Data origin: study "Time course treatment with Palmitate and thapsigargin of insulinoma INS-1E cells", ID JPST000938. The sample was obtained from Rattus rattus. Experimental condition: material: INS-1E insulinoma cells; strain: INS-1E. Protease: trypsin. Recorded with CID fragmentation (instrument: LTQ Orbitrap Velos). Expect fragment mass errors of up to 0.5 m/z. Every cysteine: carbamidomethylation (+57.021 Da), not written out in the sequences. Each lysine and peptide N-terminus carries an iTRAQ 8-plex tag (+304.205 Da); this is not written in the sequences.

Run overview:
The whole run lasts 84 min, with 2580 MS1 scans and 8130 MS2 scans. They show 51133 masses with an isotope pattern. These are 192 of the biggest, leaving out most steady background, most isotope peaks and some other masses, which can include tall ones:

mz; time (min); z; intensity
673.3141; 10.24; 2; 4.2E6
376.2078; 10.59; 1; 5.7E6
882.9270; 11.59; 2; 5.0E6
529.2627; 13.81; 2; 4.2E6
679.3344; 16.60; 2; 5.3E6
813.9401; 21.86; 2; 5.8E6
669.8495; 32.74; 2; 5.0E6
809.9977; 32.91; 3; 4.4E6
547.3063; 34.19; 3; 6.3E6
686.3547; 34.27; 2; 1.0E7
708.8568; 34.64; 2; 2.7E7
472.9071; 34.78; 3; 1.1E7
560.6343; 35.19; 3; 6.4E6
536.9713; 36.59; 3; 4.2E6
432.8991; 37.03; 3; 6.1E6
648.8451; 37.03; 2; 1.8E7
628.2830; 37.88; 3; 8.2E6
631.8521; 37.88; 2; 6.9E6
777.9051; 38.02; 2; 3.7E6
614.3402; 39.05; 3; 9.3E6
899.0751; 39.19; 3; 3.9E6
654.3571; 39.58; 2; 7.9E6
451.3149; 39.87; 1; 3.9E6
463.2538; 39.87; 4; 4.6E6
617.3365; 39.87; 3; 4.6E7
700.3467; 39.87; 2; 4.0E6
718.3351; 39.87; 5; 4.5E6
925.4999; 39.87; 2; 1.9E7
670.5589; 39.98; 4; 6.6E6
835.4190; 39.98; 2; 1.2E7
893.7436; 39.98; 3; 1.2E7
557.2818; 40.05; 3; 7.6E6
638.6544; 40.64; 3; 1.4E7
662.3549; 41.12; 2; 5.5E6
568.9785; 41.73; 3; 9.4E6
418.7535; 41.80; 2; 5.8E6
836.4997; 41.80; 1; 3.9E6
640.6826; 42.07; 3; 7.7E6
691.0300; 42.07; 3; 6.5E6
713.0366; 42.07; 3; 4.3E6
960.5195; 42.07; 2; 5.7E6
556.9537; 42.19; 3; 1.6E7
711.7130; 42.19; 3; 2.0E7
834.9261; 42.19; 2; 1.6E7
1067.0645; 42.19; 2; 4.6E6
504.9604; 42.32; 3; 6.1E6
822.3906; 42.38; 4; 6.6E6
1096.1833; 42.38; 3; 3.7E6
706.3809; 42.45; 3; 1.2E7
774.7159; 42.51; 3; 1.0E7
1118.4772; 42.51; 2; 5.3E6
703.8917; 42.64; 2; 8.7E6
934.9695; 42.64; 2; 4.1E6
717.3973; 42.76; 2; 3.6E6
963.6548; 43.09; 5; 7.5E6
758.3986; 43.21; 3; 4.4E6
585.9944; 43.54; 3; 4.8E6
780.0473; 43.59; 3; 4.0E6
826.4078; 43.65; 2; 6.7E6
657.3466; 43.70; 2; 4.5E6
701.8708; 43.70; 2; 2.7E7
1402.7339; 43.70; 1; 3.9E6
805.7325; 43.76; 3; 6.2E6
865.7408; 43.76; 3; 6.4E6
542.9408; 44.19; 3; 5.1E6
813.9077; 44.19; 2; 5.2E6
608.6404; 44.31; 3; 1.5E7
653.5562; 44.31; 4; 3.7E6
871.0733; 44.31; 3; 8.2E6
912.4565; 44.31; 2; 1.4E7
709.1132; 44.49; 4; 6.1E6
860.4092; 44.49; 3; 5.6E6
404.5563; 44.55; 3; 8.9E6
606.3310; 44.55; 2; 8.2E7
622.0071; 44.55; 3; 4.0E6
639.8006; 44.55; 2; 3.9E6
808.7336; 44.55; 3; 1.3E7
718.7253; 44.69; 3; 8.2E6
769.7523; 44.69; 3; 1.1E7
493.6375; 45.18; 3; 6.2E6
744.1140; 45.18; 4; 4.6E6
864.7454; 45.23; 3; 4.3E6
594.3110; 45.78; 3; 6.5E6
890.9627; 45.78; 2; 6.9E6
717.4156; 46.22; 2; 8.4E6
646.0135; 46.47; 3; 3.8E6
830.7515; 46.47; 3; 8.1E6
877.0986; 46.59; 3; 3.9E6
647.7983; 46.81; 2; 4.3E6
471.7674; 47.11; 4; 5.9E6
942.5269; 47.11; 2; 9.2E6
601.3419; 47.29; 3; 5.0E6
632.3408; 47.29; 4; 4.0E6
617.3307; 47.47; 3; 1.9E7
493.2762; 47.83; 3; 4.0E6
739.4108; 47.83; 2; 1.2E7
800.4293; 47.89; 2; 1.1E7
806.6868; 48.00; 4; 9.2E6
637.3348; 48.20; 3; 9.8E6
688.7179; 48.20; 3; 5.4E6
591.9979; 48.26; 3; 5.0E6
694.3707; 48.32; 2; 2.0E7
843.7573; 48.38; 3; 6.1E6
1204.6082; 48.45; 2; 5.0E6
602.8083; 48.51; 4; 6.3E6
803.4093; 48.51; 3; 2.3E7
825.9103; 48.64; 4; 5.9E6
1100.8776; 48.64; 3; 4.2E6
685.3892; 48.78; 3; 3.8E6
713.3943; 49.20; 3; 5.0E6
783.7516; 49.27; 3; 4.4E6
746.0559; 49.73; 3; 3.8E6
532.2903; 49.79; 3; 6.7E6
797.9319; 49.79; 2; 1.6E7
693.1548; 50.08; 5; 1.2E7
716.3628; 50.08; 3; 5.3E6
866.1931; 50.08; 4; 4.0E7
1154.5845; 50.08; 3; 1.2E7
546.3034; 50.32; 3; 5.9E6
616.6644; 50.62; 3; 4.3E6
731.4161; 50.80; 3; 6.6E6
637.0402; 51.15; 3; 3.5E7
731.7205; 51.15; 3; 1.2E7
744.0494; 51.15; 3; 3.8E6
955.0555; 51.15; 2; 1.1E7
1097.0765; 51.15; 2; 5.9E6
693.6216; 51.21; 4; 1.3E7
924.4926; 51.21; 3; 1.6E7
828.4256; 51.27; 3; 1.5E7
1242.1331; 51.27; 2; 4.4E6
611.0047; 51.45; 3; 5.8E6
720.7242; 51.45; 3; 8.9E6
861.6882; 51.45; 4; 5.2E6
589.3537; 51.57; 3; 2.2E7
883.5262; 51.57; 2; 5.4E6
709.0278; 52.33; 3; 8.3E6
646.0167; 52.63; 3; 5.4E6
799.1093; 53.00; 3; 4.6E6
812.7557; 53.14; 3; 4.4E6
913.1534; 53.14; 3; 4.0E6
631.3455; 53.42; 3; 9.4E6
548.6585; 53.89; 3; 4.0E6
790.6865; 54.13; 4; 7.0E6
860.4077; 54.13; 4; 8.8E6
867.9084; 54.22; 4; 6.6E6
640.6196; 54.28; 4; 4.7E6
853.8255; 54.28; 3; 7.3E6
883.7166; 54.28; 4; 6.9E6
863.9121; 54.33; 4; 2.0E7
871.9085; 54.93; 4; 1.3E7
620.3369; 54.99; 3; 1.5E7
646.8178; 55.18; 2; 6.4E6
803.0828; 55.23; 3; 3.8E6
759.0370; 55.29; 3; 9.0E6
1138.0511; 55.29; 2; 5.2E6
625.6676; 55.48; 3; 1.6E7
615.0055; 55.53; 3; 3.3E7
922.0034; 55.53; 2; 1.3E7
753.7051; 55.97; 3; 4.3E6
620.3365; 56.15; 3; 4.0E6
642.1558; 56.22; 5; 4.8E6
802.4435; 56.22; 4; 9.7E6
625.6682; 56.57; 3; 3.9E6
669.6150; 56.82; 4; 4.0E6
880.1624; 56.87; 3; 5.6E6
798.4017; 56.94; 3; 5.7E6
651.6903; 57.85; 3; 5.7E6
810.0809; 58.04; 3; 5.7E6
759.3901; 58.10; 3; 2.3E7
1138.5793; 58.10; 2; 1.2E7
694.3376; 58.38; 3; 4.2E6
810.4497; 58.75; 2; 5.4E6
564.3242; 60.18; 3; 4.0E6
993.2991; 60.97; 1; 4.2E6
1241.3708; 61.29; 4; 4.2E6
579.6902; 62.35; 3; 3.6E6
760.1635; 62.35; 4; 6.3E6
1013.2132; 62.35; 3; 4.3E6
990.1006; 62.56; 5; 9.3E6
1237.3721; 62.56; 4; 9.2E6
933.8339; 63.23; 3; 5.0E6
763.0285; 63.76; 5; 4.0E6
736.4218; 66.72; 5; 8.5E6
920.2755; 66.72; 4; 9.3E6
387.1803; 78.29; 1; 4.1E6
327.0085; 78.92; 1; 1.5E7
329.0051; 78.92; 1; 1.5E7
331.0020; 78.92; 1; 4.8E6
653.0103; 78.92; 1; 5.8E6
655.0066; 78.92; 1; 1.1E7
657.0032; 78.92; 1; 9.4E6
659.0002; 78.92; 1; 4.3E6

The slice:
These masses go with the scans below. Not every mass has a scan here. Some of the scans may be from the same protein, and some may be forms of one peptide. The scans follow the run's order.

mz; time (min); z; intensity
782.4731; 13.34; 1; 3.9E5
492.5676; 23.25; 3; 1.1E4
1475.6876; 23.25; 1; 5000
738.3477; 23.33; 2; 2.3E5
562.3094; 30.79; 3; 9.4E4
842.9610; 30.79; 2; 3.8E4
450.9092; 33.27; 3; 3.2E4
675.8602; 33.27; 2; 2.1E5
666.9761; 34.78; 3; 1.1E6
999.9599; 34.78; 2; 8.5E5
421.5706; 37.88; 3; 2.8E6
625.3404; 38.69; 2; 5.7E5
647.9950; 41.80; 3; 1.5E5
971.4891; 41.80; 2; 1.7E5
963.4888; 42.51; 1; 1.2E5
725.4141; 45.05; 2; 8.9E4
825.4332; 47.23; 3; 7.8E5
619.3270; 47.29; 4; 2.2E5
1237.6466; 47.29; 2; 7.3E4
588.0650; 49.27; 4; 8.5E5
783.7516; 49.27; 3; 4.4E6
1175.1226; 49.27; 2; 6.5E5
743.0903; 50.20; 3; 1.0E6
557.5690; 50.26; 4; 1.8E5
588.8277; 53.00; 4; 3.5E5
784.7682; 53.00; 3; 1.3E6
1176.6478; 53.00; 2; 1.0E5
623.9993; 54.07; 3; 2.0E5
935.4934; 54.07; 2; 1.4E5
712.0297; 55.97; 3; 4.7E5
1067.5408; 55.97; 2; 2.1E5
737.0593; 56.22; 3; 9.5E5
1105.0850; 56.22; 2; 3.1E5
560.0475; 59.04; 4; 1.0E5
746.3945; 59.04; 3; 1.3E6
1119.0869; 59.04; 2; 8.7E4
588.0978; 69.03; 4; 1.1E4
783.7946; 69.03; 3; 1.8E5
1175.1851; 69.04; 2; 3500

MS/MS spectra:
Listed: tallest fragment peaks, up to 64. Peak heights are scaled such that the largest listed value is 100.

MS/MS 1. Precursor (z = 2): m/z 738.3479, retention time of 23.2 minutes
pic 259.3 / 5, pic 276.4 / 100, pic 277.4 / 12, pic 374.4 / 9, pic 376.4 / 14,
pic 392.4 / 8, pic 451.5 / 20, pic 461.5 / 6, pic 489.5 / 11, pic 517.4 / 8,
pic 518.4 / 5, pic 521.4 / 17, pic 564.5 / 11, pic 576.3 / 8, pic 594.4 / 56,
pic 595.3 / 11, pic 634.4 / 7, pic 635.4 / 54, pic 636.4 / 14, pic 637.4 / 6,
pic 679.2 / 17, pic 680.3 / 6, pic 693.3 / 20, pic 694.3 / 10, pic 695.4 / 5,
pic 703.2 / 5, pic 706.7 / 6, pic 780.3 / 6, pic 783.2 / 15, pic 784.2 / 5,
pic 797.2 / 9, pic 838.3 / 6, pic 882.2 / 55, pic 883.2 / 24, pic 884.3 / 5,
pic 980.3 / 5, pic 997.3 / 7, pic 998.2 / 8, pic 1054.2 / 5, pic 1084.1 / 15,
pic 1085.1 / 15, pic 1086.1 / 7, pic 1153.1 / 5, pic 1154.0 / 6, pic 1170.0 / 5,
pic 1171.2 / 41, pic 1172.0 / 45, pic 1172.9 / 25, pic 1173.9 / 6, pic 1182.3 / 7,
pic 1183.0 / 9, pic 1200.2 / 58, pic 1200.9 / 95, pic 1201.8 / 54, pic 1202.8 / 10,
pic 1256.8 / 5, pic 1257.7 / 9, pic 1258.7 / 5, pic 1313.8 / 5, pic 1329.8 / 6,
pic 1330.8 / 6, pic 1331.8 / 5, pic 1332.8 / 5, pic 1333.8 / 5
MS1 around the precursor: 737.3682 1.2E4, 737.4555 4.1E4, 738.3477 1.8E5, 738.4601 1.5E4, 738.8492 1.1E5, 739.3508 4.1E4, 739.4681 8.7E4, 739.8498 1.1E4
Peak identities:
276.4  y2
783.2  y6
882.2  y7
997.3  y8
1084.1  y9
594.4  b3
693.3  b4
780.3  b5
998.2  b6
1085.1  b7
1200.2  b8
679.2  y5-NH3
576.3  b3-H2O
1182.3  b8-H2O
392.4  y6 2+ or b1
595.3  b3 M+1
680.3  y5-NH3 M+1
694.3  b4 M+1
784.2  y6 M+1
883.2  y7 M+1
1086.1  b7 M+1
Leading candidate: SSDVSW(diox)SDTR - 90%

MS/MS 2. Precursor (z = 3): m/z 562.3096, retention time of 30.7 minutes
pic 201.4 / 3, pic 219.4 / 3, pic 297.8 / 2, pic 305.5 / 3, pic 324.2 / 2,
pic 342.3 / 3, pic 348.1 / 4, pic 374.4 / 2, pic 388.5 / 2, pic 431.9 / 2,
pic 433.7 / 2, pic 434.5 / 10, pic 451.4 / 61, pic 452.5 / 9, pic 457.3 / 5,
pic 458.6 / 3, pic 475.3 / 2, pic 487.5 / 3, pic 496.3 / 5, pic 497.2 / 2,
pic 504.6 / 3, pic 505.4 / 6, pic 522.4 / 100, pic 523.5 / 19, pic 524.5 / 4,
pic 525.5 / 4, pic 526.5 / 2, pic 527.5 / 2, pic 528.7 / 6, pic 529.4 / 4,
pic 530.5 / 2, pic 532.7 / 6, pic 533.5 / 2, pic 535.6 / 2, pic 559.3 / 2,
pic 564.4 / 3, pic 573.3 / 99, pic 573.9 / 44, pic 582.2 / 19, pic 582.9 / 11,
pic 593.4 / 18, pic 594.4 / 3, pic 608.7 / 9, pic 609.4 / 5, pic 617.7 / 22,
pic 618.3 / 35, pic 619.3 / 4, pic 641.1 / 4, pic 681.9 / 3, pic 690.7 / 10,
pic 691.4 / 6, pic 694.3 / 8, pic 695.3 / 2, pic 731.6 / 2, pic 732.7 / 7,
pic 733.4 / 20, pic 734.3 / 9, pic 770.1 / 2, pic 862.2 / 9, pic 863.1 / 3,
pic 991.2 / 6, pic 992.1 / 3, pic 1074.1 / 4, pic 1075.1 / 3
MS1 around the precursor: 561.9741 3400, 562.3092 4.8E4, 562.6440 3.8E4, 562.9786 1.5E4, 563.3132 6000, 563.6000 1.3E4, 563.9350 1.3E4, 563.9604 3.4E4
Peak identities:
451.4  y1
522.4  y2
593.4  y3
618.3  b3
733.4  b4
431.9  b5 2+
496.3  b6 2+
573.3  b8-H2O 2+
608.7  b9-H2O 2+
434.5  b1 or y1-NH3
582.2  b8 2+ or y8-H2O 2+
617.7  b9 2+ or y9-H2O 2+
452.5  y1 M+1
523.5  y2 M+1
594.4  y3 M+1
619.3  b3 M+1
734.3  b4 M+1
Leading candidate: EALDEETAAK - 99%

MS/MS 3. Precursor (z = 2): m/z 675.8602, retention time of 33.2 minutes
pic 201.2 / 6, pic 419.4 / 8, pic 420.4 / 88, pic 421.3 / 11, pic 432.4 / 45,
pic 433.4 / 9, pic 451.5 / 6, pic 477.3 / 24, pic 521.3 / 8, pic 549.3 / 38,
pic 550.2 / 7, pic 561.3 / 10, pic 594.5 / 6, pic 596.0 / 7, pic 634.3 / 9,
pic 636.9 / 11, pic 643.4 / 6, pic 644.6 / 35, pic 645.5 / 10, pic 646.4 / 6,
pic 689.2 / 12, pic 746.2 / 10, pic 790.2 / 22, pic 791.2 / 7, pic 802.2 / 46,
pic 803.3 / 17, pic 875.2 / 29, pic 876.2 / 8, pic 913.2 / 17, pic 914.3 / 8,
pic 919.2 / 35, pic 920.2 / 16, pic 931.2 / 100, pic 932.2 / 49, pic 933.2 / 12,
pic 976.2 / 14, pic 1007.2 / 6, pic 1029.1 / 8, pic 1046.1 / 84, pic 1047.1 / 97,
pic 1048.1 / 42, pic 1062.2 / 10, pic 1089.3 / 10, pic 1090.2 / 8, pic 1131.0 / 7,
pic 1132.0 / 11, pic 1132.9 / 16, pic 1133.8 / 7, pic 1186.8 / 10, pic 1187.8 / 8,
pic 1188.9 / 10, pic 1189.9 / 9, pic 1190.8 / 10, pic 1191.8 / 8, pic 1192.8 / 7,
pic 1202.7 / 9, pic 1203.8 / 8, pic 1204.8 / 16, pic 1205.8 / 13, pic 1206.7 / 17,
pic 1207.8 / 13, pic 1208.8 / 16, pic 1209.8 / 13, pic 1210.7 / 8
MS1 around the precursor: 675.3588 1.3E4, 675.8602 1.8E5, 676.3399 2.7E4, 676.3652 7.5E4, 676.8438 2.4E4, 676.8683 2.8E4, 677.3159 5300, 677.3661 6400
Peak identities:
432.4  y4
561.3  y5
689.2  y6
802.2  y7
931.2  y8
549.3  b2
790.2  b4
919.2  b5
976.2  b6
1089.3  b7
913.2  y8-H2O
634.3  a3
433.4  y4 M+1
550.2  b2 M+1
791.2  b4 M+1
803.3  y7 M+1
914.3  y8-H2O M+1
920.2  b5 M+1
932.2  y8 M+1
1090.2  b7 M+1
Leading candidate: DELQEGLSR - 99%

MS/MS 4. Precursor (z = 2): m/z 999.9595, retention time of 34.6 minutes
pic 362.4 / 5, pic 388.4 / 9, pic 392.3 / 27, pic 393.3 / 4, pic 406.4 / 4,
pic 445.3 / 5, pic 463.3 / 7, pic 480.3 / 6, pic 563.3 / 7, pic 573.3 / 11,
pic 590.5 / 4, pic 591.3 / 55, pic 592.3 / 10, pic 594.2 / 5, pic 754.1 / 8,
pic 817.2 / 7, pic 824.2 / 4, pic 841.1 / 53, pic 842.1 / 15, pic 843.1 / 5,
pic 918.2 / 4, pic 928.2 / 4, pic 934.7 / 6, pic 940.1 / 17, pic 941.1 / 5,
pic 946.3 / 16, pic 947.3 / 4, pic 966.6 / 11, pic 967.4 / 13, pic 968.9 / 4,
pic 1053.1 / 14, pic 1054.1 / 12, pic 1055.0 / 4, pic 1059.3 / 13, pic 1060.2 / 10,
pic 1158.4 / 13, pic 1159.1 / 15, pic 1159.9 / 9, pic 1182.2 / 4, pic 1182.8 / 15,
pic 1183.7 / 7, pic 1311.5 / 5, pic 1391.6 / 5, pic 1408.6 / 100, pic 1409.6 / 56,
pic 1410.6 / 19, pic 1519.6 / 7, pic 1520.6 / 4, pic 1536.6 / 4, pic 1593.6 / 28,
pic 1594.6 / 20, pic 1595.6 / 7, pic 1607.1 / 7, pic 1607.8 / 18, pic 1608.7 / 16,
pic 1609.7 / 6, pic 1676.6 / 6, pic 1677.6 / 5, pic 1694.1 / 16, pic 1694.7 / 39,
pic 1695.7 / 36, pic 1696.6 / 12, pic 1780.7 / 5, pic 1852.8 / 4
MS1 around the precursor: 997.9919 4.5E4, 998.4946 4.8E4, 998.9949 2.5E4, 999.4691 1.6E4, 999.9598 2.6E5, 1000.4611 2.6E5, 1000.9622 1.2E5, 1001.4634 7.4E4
Peak identities:
392.3  y3
594.2  y5
754.1  y6
841.1  y7
940.1  y8
1053.1  y9
1311.5  y11
1408.6  y12
1536.6  y13
1593.6  y14
406.4  b1
463.3  b2
591.3  b3
817.2  b5
946.3  b6
1059.3  b7
1158.4  b8
1607.8  b12
824.2  y7-NH3
1519.6  y13-NH3
445.3  b2-H2O
573.3  b3-H2O
928.2  b6-H2O
563.3  a3
393.3  y3 M+1
592.3  b3 M+1
842.1  y7 M+1
941.1  y8 M+1
947.3  b6 M+1
1054.1  y9 M+1
1060.2  b7 M+1
1409.6  y12 M+1
1520.6  y13-NH3 M+1
1594.6  y14 M+1
1608.7  b12 M+1
Leading candidate: TGQPEELVSCSDCGR - 99%

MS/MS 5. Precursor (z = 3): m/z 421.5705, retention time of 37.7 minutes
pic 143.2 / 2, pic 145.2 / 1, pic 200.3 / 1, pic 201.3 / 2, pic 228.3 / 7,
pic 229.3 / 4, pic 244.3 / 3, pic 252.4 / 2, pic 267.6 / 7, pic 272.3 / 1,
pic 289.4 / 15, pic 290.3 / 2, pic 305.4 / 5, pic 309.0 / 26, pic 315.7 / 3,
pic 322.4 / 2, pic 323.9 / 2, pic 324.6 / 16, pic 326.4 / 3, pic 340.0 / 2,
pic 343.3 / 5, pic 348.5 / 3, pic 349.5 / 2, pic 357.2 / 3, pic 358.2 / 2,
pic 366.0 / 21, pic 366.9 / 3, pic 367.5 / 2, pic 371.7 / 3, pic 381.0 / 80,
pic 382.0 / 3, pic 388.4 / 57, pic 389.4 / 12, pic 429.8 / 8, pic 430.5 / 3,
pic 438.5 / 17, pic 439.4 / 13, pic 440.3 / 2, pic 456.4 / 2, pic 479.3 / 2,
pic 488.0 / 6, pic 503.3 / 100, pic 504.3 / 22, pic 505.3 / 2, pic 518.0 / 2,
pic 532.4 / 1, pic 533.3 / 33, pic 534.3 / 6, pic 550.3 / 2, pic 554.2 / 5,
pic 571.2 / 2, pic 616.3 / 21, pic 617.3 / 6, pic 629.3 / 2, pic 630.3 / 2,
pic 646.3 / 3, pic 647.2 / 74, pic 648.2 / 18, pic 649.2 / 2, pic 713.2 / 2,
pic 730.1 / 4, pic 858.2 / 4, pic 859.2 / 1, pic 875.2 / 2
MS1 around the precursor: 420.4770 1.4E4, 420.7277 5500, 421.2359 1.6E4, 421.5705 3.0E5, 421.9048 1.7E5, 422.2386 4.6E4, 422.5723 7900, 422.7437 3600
Peak identities:
289.4  y2
388.4  y3
503.3  y4
616.3  y5
309.0  y5 2+
366.0  y6 2+
533.3  b2
647.2  b3
381.0  b4 2+
438.5  b5 2+
488.0  b6 2+
389.4  y3 M+1
504.3  y4 M+1
534.3  b2 M+1
617.3  y5 M+1
648.2  b3 M+1
Leading candidate: DINLDVNR - 80%; or IDNLDVNR - 15%
Different peptides fit this precursor.

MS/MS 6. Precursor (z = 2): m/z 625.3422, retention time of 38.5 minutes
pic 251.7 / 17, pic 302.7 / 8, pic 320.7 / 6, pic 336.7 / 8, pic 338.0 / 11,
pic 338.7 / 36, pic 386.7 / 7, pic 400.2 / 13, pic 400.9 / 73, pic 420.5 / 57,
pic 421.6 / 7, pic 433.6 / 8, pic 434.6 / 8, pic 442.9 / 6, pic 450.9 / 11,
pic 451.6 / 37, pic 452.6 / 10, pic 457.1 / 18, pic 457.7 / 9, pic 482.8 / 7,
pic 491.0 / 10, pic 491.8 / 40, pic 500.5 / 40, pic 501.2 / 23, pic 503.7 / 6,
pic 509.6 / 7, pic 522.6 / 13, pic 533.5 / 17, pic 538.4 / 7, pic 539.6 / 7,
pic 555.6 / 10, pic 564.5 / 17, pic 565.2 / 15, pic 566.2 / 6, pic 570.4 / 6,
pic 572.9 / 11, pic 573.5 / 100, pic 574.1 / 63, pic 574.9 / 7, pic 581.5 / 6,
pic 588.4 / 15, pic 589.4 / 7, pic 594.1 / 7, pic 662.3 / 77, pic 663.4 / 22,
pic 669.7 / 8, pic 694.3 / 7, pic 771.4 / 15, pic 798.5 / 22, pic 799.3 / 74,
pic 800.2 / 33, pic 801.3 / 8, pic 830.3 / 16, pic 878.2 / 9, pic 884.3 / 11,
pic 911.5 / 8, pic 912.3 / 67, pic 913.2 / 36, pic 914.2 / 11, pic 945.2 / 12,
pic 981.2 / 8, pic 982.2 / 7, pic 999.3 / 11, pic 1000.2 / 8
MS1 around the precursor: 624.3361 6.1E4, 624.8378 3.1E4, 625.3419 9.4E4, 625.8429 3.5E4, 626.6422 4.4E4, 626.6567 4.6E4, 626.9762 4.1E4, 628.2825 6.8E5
Peak identities: -
Leading candidate: unidentified

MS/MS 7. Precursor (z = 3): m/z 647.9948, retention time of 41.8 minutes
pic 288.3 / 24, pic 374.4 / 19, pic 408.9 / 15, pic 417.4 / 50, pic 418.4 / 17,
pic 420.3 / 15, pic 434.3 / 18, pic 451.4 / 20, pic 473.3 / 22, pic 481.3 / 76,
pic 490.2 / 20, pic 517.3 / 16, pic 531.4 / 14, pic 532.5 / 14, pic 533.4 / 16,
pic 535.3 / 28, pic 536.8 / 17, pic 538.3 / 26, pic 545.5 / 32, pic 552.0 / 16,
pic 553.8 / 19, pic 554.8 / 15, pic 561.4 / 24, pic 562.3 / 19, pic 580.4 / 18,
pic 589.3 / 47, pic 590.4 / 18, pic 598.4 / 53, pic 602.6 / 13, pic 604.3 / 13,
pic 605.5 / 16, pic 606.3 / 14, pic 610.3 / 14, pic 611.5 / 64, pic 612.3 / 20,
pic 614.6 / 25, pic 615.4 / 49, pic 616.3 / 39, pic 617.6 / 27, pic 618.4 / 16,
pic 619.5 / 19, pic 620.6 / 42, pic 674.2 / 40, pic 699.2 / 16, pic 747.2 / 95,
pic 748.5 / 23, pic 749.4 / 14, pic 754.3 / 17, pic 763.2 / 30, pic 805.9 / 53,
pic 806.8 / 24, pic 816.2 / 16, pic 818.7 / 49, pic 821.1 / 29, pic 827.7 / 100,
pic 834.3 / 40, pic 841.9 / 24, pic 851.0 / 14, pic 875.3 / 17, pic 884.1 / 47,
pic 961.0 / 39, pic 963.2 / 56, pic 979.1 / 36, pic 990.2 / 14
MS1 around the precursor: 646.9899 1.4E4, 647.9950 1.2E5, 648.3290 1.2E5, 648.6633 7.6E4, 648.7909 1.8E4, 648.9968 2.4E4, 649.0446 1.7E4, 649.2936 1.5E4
Peak identities:
674.2  y5
821.1  y6
979.1  y8
490.2  y8 2+
598.4  y10 2+
535.3  b2
747.2  b4
834.3  b5
963.2  b6
561.4  b8 2+
699.2  b10 2+
763.2  b11 2+
827.7  b12 2+
884.1  b13 2+
816.2  b5-H2O
818.7  b12-H2O 2+
Leading candidate: ETVLSEGTM(ox)EQELR - 99%

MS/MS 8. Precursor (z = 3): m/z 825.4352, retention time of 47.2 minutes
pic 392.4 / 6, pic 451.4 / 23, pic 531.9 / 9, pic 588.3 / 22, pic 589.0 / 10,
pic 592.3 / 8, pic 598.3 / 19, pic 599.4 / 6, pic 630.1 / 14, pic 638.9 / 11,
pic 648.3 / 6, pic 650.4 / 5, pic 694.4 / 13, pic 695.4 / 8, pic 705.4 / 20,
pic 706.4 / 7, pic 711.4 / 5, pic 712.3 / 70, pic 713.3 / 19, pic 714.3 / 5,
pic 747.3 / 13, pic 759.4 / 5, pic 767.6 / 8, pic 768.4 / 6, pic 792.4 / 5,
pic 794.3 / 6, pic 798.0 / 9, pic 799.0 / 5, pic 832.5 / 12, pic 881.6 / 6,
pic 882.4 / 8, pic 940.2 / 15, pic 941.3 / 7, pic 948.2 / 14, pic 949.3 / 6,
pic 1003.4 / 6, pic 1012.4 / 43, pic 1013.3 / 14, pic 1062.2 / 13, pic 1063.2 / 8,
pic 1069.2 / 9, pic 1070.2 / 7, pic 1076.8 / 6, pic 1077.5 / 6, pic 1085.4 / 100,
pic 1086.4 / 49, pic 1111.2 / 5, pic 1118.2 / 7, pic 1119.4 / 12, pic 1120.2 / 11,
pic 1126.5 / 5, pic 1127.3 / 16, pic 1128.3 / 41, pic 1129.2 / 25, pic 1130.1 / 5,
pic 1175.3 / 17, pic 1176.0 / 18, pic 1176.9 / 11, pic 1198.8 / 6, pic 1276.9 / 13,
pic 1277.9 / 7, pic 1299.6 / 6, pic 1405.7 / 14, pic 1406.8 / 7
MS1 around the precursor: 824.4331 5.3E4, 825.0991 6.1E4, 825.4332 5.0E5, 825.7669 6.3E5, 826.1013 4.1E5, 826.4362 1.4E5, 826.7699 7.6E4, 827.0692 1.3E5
Peak identities:
598.3  y2
712.3  y3
1299.6  y8
650.4  y8 2+
592.3  b3
705.4  b4
531.9  b7 2+
588.3  b8 2+
638.9  b9 2+
1405.7  b10
832.5  b12 2+
1012.4  b15 2+
794.3  y4-NH3
1003.4  b15-H2O 2+
792.4  a5
451.4  y1 or a2
694.4  b10-H2O 2+ or y3-H2O
599.4  y2 M+1
706.4  b4 M+1
713.3  y3 M+1
1406.8  b10 M+1
Leading candidate: SSLLDQNLTEEEVNM(ox)K - 99%

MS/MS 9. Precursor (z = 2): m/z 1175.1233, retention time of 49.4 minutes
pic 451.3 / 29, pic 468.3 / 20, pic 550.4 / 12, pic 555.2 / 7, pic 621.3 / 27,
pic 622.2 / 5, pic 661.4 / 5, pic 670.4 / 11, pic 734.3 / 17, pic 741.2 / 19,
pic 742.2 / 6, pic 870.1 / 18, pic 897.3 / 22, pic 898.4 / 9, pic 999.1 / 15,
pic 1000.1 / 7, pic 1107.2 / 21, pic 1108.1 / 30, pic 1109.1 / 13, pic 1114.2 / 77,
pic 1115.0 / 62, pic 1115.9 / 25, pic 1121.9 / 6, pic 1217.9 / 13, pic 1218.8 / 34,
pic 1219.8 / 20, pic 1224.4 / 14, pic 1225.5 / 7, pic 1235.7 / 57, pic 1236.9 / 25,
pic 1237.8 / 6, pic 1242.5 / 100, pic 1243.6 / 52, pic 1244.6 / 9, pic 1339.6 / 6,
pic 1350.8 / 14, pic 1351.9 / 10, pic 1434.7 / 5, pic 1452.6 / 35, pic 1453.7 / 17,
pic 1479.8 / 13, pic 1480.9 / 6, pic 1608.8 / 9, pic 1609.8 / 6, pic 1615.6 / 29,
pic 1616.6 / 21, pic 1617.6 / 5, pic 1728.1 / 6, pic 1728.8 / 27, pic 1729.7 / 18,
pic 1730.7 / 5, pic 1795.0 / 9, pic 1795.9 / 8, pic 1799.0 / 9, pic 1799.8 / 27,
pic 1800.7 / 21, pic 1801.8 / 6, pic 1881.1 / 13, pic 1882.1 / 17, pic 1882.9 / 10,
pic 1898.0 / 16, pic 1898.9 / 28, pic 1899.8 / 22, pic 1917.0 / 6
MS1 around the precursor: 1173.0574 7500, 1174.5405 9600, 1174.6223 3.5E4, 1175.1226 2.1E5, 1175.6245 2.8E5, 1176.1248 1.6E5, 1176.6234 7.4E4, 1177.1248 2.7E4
Peak identities:
451.3  y1
550.4  y2
621.3  y3
734.3  y4
897.3  y5
1235.7  y8
1350.8  y9
1479.8  y10
1608.8  y11
1795.0  y13
1882.1  y14
468.3  b1
555.2  b2
741.2  b4
1114.2  b7
1242.5  b8
1339.6  b9
1452.6  b10
1615.6  b11
1728.8  b12
1799.8  b13
1898.9  b14
1224.4  b8-H2O
1434.7  b10-H2O
622.2  y3 M+1
742.2  b4 M+1
898.4  y5 M+1
1115.0  b7 M+1
1236.9  y8 M+1
1243.6  b8 M+1
1351.9  y9 M+1
1453.7  b10 M+1
1480.9  y10 M+1
1609.8  y11 M+1
1616.6  b11 M+1
1729.7  b12 M+1
1795.9  y13 M+1
1800.7  b13 M+1
1882.9  y14 M+1
1899.8  b14 M+1
Leading candidate: YSGEEEDQPIYLAVK - 99%

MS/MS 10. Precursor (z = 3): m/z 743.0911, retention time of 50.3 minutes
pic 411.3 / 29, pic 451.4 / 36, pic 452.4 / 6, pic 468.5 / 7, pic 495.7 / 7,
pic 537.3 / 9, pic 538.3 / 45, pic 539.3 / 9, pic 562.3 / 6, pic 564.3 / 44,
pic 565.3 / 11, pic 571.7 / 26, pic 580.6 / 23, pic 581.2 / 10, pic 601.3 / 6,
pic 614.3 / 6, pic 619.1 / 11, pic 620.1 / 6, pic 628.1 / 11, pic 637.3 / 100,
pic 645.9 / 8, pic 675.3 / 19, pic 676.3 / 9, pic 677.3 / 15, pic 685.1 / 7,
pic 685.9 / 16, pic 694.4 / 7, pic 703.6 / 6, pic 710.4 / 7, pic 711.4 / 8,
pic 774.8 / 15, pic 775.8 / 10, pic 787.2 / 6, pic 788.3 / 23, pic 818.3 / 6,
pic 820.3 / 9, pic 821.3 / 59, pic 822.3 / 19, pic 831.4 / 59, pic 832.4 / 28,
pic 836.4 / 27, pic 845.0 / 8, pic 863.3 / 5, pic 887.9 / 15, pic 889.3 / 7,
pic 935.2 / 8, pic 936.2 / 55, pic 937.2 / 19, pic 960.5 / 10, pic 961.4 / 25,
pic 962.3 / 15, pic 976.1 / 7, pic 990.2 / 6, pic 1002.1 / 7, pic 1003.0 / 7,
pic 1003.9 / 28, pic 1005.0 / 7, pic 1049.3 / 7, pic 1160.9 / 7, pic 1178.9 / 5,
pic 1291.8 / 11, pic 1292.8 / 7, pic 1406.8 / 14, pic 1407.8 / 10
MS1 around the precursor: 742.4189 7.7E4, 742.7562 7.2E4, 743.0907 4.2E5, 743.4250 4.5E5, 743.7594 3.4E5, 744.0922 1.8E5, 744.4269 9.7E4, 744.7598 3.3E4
Peak identities:
451.4  y1
538.3  y2
637.3  y3
821.3  y5
411.3  y5 2+
936.2  y6
562.3  b3
675.3  b4
788.3  b5
1291.8  b10
1406.8  b11
711.4  y11-H2O 2+
836.4  b14-H2O 2+
452.4  y1 M+1
676.3  b4 M+1
822.3  y5 M+1
937.2  y6 M+1
1292.8  b10 M+1
1407.8  b11 M+1
Leading candidate: GSLLIDSSTIDPSVSK - 99%

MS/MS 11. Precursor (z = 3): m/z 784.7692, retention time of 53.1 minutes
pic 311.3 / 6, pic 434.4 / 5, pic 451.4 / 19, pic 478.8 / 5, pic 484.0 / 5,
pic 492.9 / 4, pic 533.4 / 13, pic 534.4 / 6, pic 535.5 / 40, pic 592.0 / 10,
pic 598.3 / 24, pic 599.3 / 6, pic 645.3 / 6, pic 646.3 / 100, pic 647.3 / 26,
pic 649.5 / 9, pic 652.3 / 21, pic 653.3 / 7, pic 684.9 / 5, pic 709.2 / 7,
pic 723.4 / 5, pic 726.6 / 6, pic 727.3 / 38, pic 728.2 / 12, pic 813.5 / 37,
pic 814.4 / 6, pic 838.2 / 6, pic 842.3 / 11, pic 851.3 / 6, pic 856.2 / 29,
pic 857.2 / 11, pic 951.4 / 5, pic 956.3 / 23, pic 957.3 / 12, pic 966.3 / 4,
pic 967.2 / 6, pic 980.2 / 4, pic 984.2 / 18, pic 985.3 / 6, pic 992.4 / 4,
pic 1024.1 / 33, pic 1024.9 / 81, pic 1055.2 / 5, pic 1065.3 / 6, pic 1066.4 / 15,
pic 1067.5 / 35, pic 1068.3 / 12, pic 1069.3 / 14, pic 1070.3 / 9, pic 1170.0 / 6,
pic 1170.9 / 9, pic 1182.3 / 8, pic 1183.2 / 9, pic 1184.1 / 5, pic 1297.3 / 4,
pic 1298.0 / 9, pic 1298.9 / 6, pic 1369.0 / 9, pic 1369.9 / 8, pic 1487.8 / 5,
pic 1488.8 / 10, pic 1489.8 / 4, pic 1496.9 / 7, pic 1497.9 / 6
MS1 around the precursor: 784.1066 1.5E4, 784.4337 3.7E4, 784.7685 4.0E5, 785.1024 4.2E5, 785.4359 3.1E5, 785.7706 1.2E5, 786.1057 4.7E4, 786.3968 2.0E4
Peak identities:
598.3  y2
727.3  y3
856.2  y4
984.2  y5
492.9  y5 2+
533.4  b2
646.3  b3
842.3  b5
956.3  b6
1069.3  b7
535.5  b7 2+
592.0  b8 2+
649.5  b9 2+
684.9  b10 2+
1496.9  b11
813.5  b12 2+
709.2  y3-H2O
838.2  y4-H2O
966.3  y5-H2O
967.2  y5-NH3
534.4  b2 M+1
599.3  y2 M+1
647.3  b3 M+1
728.2  y3 M+1
857.2  y4 M+1
957.3  b6 M+1
985.3  y5 M+1
1070.3  b7 M+1
1497.9  b11 M+1
Leading candidate: EVIPVNILDAQEEM(ox)K - 99%

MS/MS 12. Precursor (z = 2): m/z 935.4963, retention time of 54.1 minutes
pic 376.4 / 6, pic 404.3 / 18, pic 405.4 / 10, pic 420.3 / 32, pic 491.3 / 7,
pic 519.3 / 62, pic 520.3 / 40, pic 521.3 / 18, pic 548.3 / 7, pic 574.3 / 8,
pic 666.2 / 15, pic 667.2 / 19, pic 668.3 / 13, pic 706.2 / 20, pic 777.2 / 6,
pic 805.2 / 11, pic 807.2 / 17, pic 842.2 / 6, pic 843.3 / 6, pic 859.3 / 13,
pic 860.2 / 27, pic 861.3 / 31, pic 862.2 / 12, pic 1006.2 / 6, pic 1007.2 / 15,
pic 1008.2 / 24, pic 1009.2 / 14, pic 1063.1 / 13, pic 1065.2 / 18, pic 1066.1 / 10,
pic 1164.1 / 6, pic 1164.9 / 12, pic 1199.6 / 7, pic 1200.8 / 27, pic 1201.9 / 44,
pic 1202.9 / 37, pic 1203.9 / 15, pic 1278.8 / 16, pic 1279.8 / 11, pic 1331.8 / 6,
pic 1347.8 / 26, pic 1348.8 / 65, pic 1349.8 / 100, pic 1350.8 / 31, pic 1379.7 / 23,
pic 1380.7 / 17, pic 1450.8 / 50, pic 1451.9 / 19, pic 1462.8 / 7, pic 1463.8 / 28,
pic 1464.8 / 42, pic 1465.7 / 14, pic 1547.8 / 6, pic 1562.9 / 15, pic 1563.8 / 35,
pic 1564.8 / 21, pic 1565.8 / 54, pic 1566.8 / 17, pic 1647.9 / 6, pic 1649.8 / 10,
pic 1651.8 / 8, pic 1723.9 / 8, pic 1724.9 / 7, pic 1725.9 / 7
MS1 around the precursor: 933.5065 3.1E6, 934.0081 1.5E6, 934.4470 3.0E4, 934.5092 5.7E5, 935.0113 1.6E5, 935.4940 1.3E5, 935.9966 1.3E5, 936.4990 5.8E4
Peak identities:
404.3  y7 2+
1278.8  y11
1379.7  y12
1450.8  y13
420.3  b1
491.3  b2
706.2  b4
805.2  b5
574.3  b3-H2O
1279.8  y11 M+1
1451.9  y13 M+1
Leading candidate: DATNVEESFTILAR - 90%

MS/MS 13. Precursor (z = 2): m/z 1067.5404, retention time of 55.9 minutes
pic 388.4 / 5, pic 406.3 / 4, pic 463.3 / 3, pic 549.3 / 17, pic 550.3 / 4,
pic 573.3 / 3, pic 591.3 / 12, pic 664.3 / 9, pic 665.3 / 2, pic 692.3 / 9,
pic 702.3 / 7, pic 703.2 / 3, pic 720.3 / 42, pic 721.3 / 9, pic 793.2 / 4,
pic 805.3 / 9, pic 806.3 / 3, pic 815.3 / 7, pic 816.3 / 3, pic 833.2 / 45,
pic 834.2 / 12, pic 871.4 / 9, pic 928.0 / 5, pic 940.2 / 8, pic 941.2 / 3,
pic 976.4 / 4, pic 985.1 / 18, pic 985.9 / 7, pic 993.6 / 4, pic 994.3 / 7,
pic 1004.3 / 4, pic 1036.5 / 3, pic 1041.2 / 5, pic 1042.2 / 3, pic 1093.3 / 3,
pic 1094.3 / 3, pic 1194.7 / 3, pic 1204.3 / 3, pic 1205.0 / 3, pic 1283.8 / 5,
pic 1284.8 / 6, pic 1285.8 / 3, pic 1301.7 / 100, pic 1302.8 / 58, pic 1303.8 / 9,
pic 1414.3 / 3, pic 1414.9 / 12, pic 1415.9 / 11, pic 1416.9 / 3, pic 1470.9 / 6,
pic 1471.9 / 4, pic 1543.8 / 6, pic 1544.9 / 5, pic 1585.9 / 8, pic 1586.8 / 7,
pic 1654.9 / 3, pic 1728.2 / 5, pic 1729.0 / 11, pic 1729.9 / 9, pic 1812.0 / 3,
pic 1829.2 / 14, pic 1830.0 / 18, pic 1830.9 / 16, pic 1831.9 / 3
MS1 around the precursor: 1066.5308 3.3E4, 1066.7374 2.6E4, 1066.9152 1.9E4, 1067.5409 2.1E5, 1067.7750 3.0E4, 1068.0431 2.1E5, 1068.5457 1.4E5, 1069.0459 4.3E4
Peak identities:
549.3  y4
664.3  y5
793.2  y6
940.2  y7
1301.7  y10
1414.9  y11
1543.8  y12
1729.0  y14
406.3  b1
463.3  b2
591.3  b3
720.3  b4
833.2  b5
1194.7  b8
1470.9  b10
1585.9  b11
871.4  b12 2+
985.1  b14 2+
573.3  b3-H2O
702.3  b4-H2O
815.3  b5-H2O
692.3  a4
805.3  a5
550.3  y4 M+1
665.3  y5 M+1
721.3  b4 M+1
834.2  b5 M+1
941.2  y7 M+1
1302.8  y10 M+1
1415.9  y11 M+1
1471.9  b10 M+1
1544.9  y12 M+1
1586.8  b11 M+1
1729.9  y14 M+1
Leading candidate: TGQEIPYTFEDRINF - 99%

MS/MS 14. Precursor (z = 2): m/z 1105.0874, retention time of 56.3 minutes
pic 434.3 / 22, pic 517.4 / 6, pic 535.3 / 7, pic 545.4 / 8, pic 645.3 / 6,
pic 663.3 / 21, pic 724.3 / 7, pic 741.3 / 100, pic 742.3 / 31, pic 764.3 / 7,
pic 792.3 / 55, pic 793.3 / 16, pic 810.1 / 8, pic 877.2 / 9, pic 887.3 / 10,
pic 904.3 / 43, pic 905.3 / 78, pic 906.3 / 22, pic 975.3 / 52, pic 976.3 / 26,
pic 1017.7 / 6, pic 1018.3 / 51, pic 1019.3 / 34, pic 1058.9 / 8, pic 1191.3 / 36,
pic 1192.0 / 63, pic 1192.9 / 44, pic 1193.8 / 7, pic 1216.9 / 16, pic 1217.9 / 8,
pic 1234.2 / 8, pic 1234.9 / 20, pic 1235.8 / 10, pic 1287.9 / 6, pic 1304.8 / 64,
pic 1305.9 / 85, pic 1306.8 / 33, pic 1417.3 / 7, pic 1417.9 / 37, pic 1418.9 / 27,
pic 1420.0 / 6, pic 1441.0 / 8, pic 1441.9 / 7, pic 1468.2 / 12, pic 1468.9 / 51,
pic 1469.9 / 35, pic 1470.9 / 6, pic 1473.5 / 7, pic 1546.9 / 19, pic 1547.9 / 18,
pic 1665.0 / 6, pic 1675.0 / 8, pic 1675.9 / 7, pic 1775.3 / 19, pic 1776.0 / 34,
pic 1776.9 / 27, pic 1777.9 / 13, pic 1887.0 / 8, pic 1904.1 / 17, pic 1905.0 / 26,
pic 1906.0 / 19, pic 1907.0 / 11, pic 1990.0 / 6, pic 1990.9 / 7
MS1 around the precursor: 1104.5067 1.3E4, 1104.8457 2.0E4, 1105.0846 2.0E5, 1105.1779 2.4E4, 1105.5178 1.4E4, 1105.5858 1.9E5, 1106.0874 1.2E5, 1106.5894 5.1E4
Peak identities:
545.4  y4
741.3  y6
904.3  y7
975.3  y8
1191.3  y10
1304.8  y11
1417.9  y12
1546.9  y13
1675.0  y14
1776.0  y15
434.3  b1
535.3  b2
663.3  b3
792.3  b4
905.3  b5
1018.3  b6
1305.9  b9
1468.9  b10
1665.0  b12
724.3  y6-NH3
517.4  b2-H2O
645.3  b3-H2O
764.3  a4
887.3  b5-H2O or y7-NH3
742.3  y6 M+1
793.3  b4 M+1
906.3  b5 M+1
976.3  y8 M+1
1019.3  b6 M+1
1306.8  b9 M+1
1418.9  y12 M+1
1469.9  b10 M+1
1547.9  y13 M+1
1675.9  y14 M+1
1776.9  y15 M+1
Leading candidate: ETQELLSEAYPVLEQR - 99%

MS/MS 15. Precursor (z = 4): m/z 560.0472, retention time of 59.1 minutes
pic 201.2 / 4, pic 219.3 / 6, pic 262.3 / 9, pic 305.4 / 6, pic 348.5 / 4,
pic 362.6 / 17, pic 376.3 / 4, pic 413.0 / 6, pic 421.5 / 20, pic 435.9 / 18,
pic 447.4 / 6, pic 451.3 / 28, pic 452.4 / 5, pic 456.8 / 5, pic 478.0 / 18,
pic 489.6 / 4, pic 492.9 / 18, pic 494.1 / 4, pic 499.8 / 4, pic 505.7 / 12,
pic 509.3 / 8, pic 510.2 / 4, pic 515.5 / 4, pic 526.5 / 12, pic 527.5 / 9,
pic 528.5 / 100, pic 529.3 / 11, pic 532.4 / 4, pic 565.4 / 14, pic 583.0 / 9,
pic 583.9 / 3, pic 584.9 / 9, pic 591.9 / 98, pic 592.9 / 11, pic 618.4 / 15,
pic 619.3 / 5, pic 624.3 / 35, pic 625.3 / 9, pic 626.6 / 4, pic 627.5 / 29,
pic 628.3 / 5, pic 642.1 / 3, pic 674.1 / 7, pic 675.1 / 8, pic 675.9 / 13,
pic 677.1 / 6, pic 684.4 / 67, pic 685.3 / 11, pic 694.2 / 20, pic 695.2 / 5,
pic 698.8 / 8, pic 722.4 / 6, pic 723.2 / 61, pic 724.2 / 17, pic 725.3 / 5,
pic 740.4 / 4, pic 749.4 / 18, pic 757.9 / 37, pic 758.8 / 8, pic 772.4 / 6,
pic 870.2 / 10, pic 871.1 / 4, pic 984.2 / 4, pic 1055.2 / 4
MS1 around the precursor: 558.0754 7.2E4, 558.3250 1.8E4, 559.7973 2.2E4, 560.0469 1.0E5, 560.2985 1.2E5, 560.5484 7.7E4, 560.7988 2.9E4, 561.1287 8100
Peak identities:
451.3  y1
565.4  y2
694.2  y3
421.5  y4 2+
478.0  y5 2+
591.9  y7 2+
627.5  y8 2+
684.4  y9 2+
757.9  y10 2+
509.3  b2
624.3  b3
723.2  b4
492.9  b6 2+
528.5  b7 2+
584.9  b8 2+
698.8  b10 2+
772.4  b11 2+
583.0  y7-H2O 2+
618.4  y8-H2O 2+
452.4  y1 M+1
510.2  b2 M+1
625.3  b3 M+1
695.2  y3 M+1
724.2  b4 M+1
Leading candidate: GFDVFNALDLM(ox)ENK - 99%

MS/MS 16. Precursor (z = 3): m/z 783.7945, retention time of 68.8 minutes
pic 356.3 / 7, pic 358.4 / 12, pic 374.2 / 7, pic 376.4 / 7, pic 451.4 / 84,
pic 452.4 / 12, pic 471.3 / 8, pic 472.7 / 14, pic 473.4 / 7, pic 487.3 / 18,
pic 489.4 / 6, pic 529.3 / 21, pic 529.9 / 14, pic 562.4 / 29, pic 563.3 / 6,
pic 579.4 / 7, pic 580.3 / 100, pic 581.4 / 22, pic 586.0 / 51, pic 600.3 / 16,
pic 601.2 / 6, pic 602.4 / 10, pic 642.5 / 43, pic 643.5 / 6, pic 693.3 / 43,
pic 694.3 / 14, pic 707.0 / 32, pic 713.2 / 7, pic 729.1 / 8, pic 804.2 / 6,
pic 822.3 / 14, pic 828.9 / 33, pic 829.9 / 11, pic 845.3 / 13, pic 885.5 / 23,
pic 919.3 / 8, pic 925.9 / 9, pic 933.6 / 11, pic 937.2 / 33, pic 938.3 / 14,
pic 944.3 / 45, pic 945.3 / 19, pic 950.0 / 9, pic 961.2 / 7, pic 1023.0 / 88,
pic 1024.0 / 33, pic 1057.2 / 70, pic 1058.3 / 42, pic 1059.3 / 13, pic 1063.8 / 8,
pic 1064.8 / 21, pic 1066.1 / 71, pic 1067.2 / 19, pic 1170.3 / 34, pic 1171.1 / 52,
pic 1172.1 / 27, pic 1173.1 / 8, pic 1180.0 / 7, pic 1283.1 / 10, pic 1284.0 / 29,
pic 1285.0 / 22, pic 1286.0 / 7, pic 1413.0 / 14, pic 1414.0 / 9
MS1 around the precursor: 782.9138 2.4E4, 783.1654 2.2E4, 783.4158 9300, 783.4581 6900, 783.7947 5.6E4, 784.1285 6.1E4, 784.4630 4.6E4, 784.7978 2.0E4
Peak identities:
451.4  y1
580.3  y2
693.3  y3
822.3  y4
937.2  y5
1066.1  y6
489.4  b2
602.4  b3
845.3  b5
944.3  b6
472.7  b6 2+
1057.2  b7
529.3  b7 2+
586.0  b8 2+
642.5  b9 2+
707.0  b10 2+
828.9  b12 2+
885.5  b13 2+
950.0  b14 2+
804.2  y4-H2O
919.3  y5-H2O
452.4  y1 M+1
581.4  y2 M+1
694.3  y3 M+1
938.3  y5 M+1
945.3  b6 M+1
1058.3  b7 M+1
1067.2  y6 M+1
Leading candidate: ALLNEVIILEDELEK - 99%

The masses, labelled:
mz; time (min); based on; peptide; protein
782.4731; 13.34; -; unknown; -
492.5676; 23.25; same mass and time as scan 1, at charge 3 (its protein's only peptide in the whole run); SSDVSW(diox)SDTR; Tcerg1 (rests on one peptide)
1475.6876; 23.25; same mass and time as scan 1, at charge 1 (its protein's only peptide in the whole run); SSDVSW(diox)SDTR; Tcerg1 (rests on one peptide)
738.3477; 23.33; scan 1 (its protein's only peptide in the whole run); SSDVSW(diox)SDTR; Tcerg1 (rests on one peptide)
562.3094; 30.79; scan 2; EALDEETAAK; Rabep2
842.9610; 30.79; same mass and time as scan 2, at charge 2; EALDEETAAK; Rabep2
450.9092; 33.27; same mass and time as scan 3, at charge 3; DELQEGLSR; Rabep2
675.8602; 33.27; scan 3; DELQEGLSR; Rabep2
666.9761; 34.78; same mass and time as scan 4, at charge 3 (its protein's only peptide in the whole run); TGQPEELVSCSDCGR; Dpf2 (rests on one peptide)
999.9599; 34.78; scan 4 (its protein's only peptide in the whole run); TGQPEELVSCSDCGR; Dpf2 (rests on one peptide)
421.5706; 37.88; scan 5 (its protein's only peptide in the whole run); DINLDVNR (uncertain); Vars1, if the peptide is right (rests on one peptide)
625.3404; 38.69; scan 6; unknown; -
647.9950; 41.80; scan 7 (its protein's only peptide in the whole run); ETVLSEGTM(ox)EQELR; Dock6 (rests on one peptide)
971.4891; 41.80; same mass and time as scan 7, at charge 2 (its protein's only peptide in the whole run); ETVLSEGTM(ox)EQELR; Dock6 (rests on one peptide)
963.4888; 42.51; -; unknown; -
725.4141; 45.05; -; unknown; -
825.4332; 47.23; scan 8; SSLLDQNLTEEEVNM(ox)K; Dst
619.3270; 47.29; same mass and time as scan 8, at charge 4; SSLLDQNLTEEEVNM(ox)K; Dst
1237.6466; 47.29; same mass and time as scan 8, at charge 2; SSLLDQNLTEEEVNM(ox)K; Dst
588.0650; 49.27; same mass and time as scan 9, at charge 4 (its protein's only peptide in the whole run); YSGEEEDQPIYLAVK; Nenf (rests on one peptide)
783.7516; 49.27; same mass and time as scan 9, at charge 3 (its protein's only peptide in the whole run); YSGEEEDQPIYLAVK; Nenf (rests on one peptide)
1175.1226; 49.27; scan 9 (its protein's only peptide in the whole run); YSGEEEDQPIYLAVK; Nenf (rests on one peptide)
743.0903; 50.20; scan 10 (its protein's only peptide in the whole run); GSLLIDSSTIDPSVSK; Hibadh (rests on one peptide)
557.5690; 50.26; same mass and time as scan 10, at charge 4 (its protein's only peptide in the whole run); GSLLIDSSTIDPSVSK; Hibadh (rests on one peptide)
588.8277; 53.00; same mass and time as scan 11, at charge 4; EVIPVNILDAQEEM(ox)K; Eprs1
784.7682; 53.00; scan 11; EVIPVNILDAQEEM(ox)K; Eprs1
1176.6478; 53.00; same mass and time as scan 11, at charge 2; EVIPVNILDAQEEM(ox)K; Eprs1
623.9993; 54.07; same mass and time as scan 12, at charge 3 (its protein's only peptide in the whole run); DATNVEESFTILAR; Rab39a (rests on one peptide)
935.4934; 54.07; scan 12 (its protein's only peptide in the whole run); DATNVEESFTILAR; Rab39a (rests on one peptide)
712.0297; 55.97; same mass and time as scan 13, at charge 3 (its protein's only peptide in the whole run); TGQEIPYTFEDRINF; Shmt2 (rests on one peptide)
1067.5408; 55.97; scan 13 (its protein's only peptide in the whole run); TGQEIPYTFEDRINF; Shmt2 (rests on one peptide)
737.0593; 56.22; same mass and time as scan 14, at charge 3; ETQELLSEAYPVLEQR; Vezt
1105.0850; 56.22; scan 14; ETQELLSEAYPVLEQR; Vezt
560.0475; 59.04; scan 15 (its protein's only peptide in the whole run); GFDVFNALDLM(ox)ENK; Nmt1 (rests on one peptide)
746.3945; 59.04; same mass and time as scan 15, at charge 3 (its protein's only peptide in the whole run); GFDVFNALDLM(ox)ENK; Nmt1 (rests on one peptide)
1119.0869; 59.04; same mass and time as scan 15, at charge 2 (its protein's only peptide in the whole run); GFDVFNALDLM(ox)ENK; Nmt1 (rests on one peptide)
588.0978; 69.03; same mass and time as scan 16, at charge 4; ALLNEVIILEDELEK; Vezt
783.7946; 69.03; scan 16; ALLNEVIILEDELEK; Vezt
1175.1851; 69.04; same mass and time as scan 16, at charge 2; ALLNEVIILEDELEK; Vezt

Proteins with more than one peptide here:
- Scans 2 and 3: 2 peptides of Rab GTPase-binding effector protein 2 (Rabep2, Q62835, Rattus norvegicus). These scans cover residues 299-307 and 436-445 of its 554 residues.
- Scans 14 and 16: 2 peptides of Vezatin (Vezt, Q5XI52, Rattus norvegicus). These scans cover residues 443-457 and 463-478 of its 782 residues.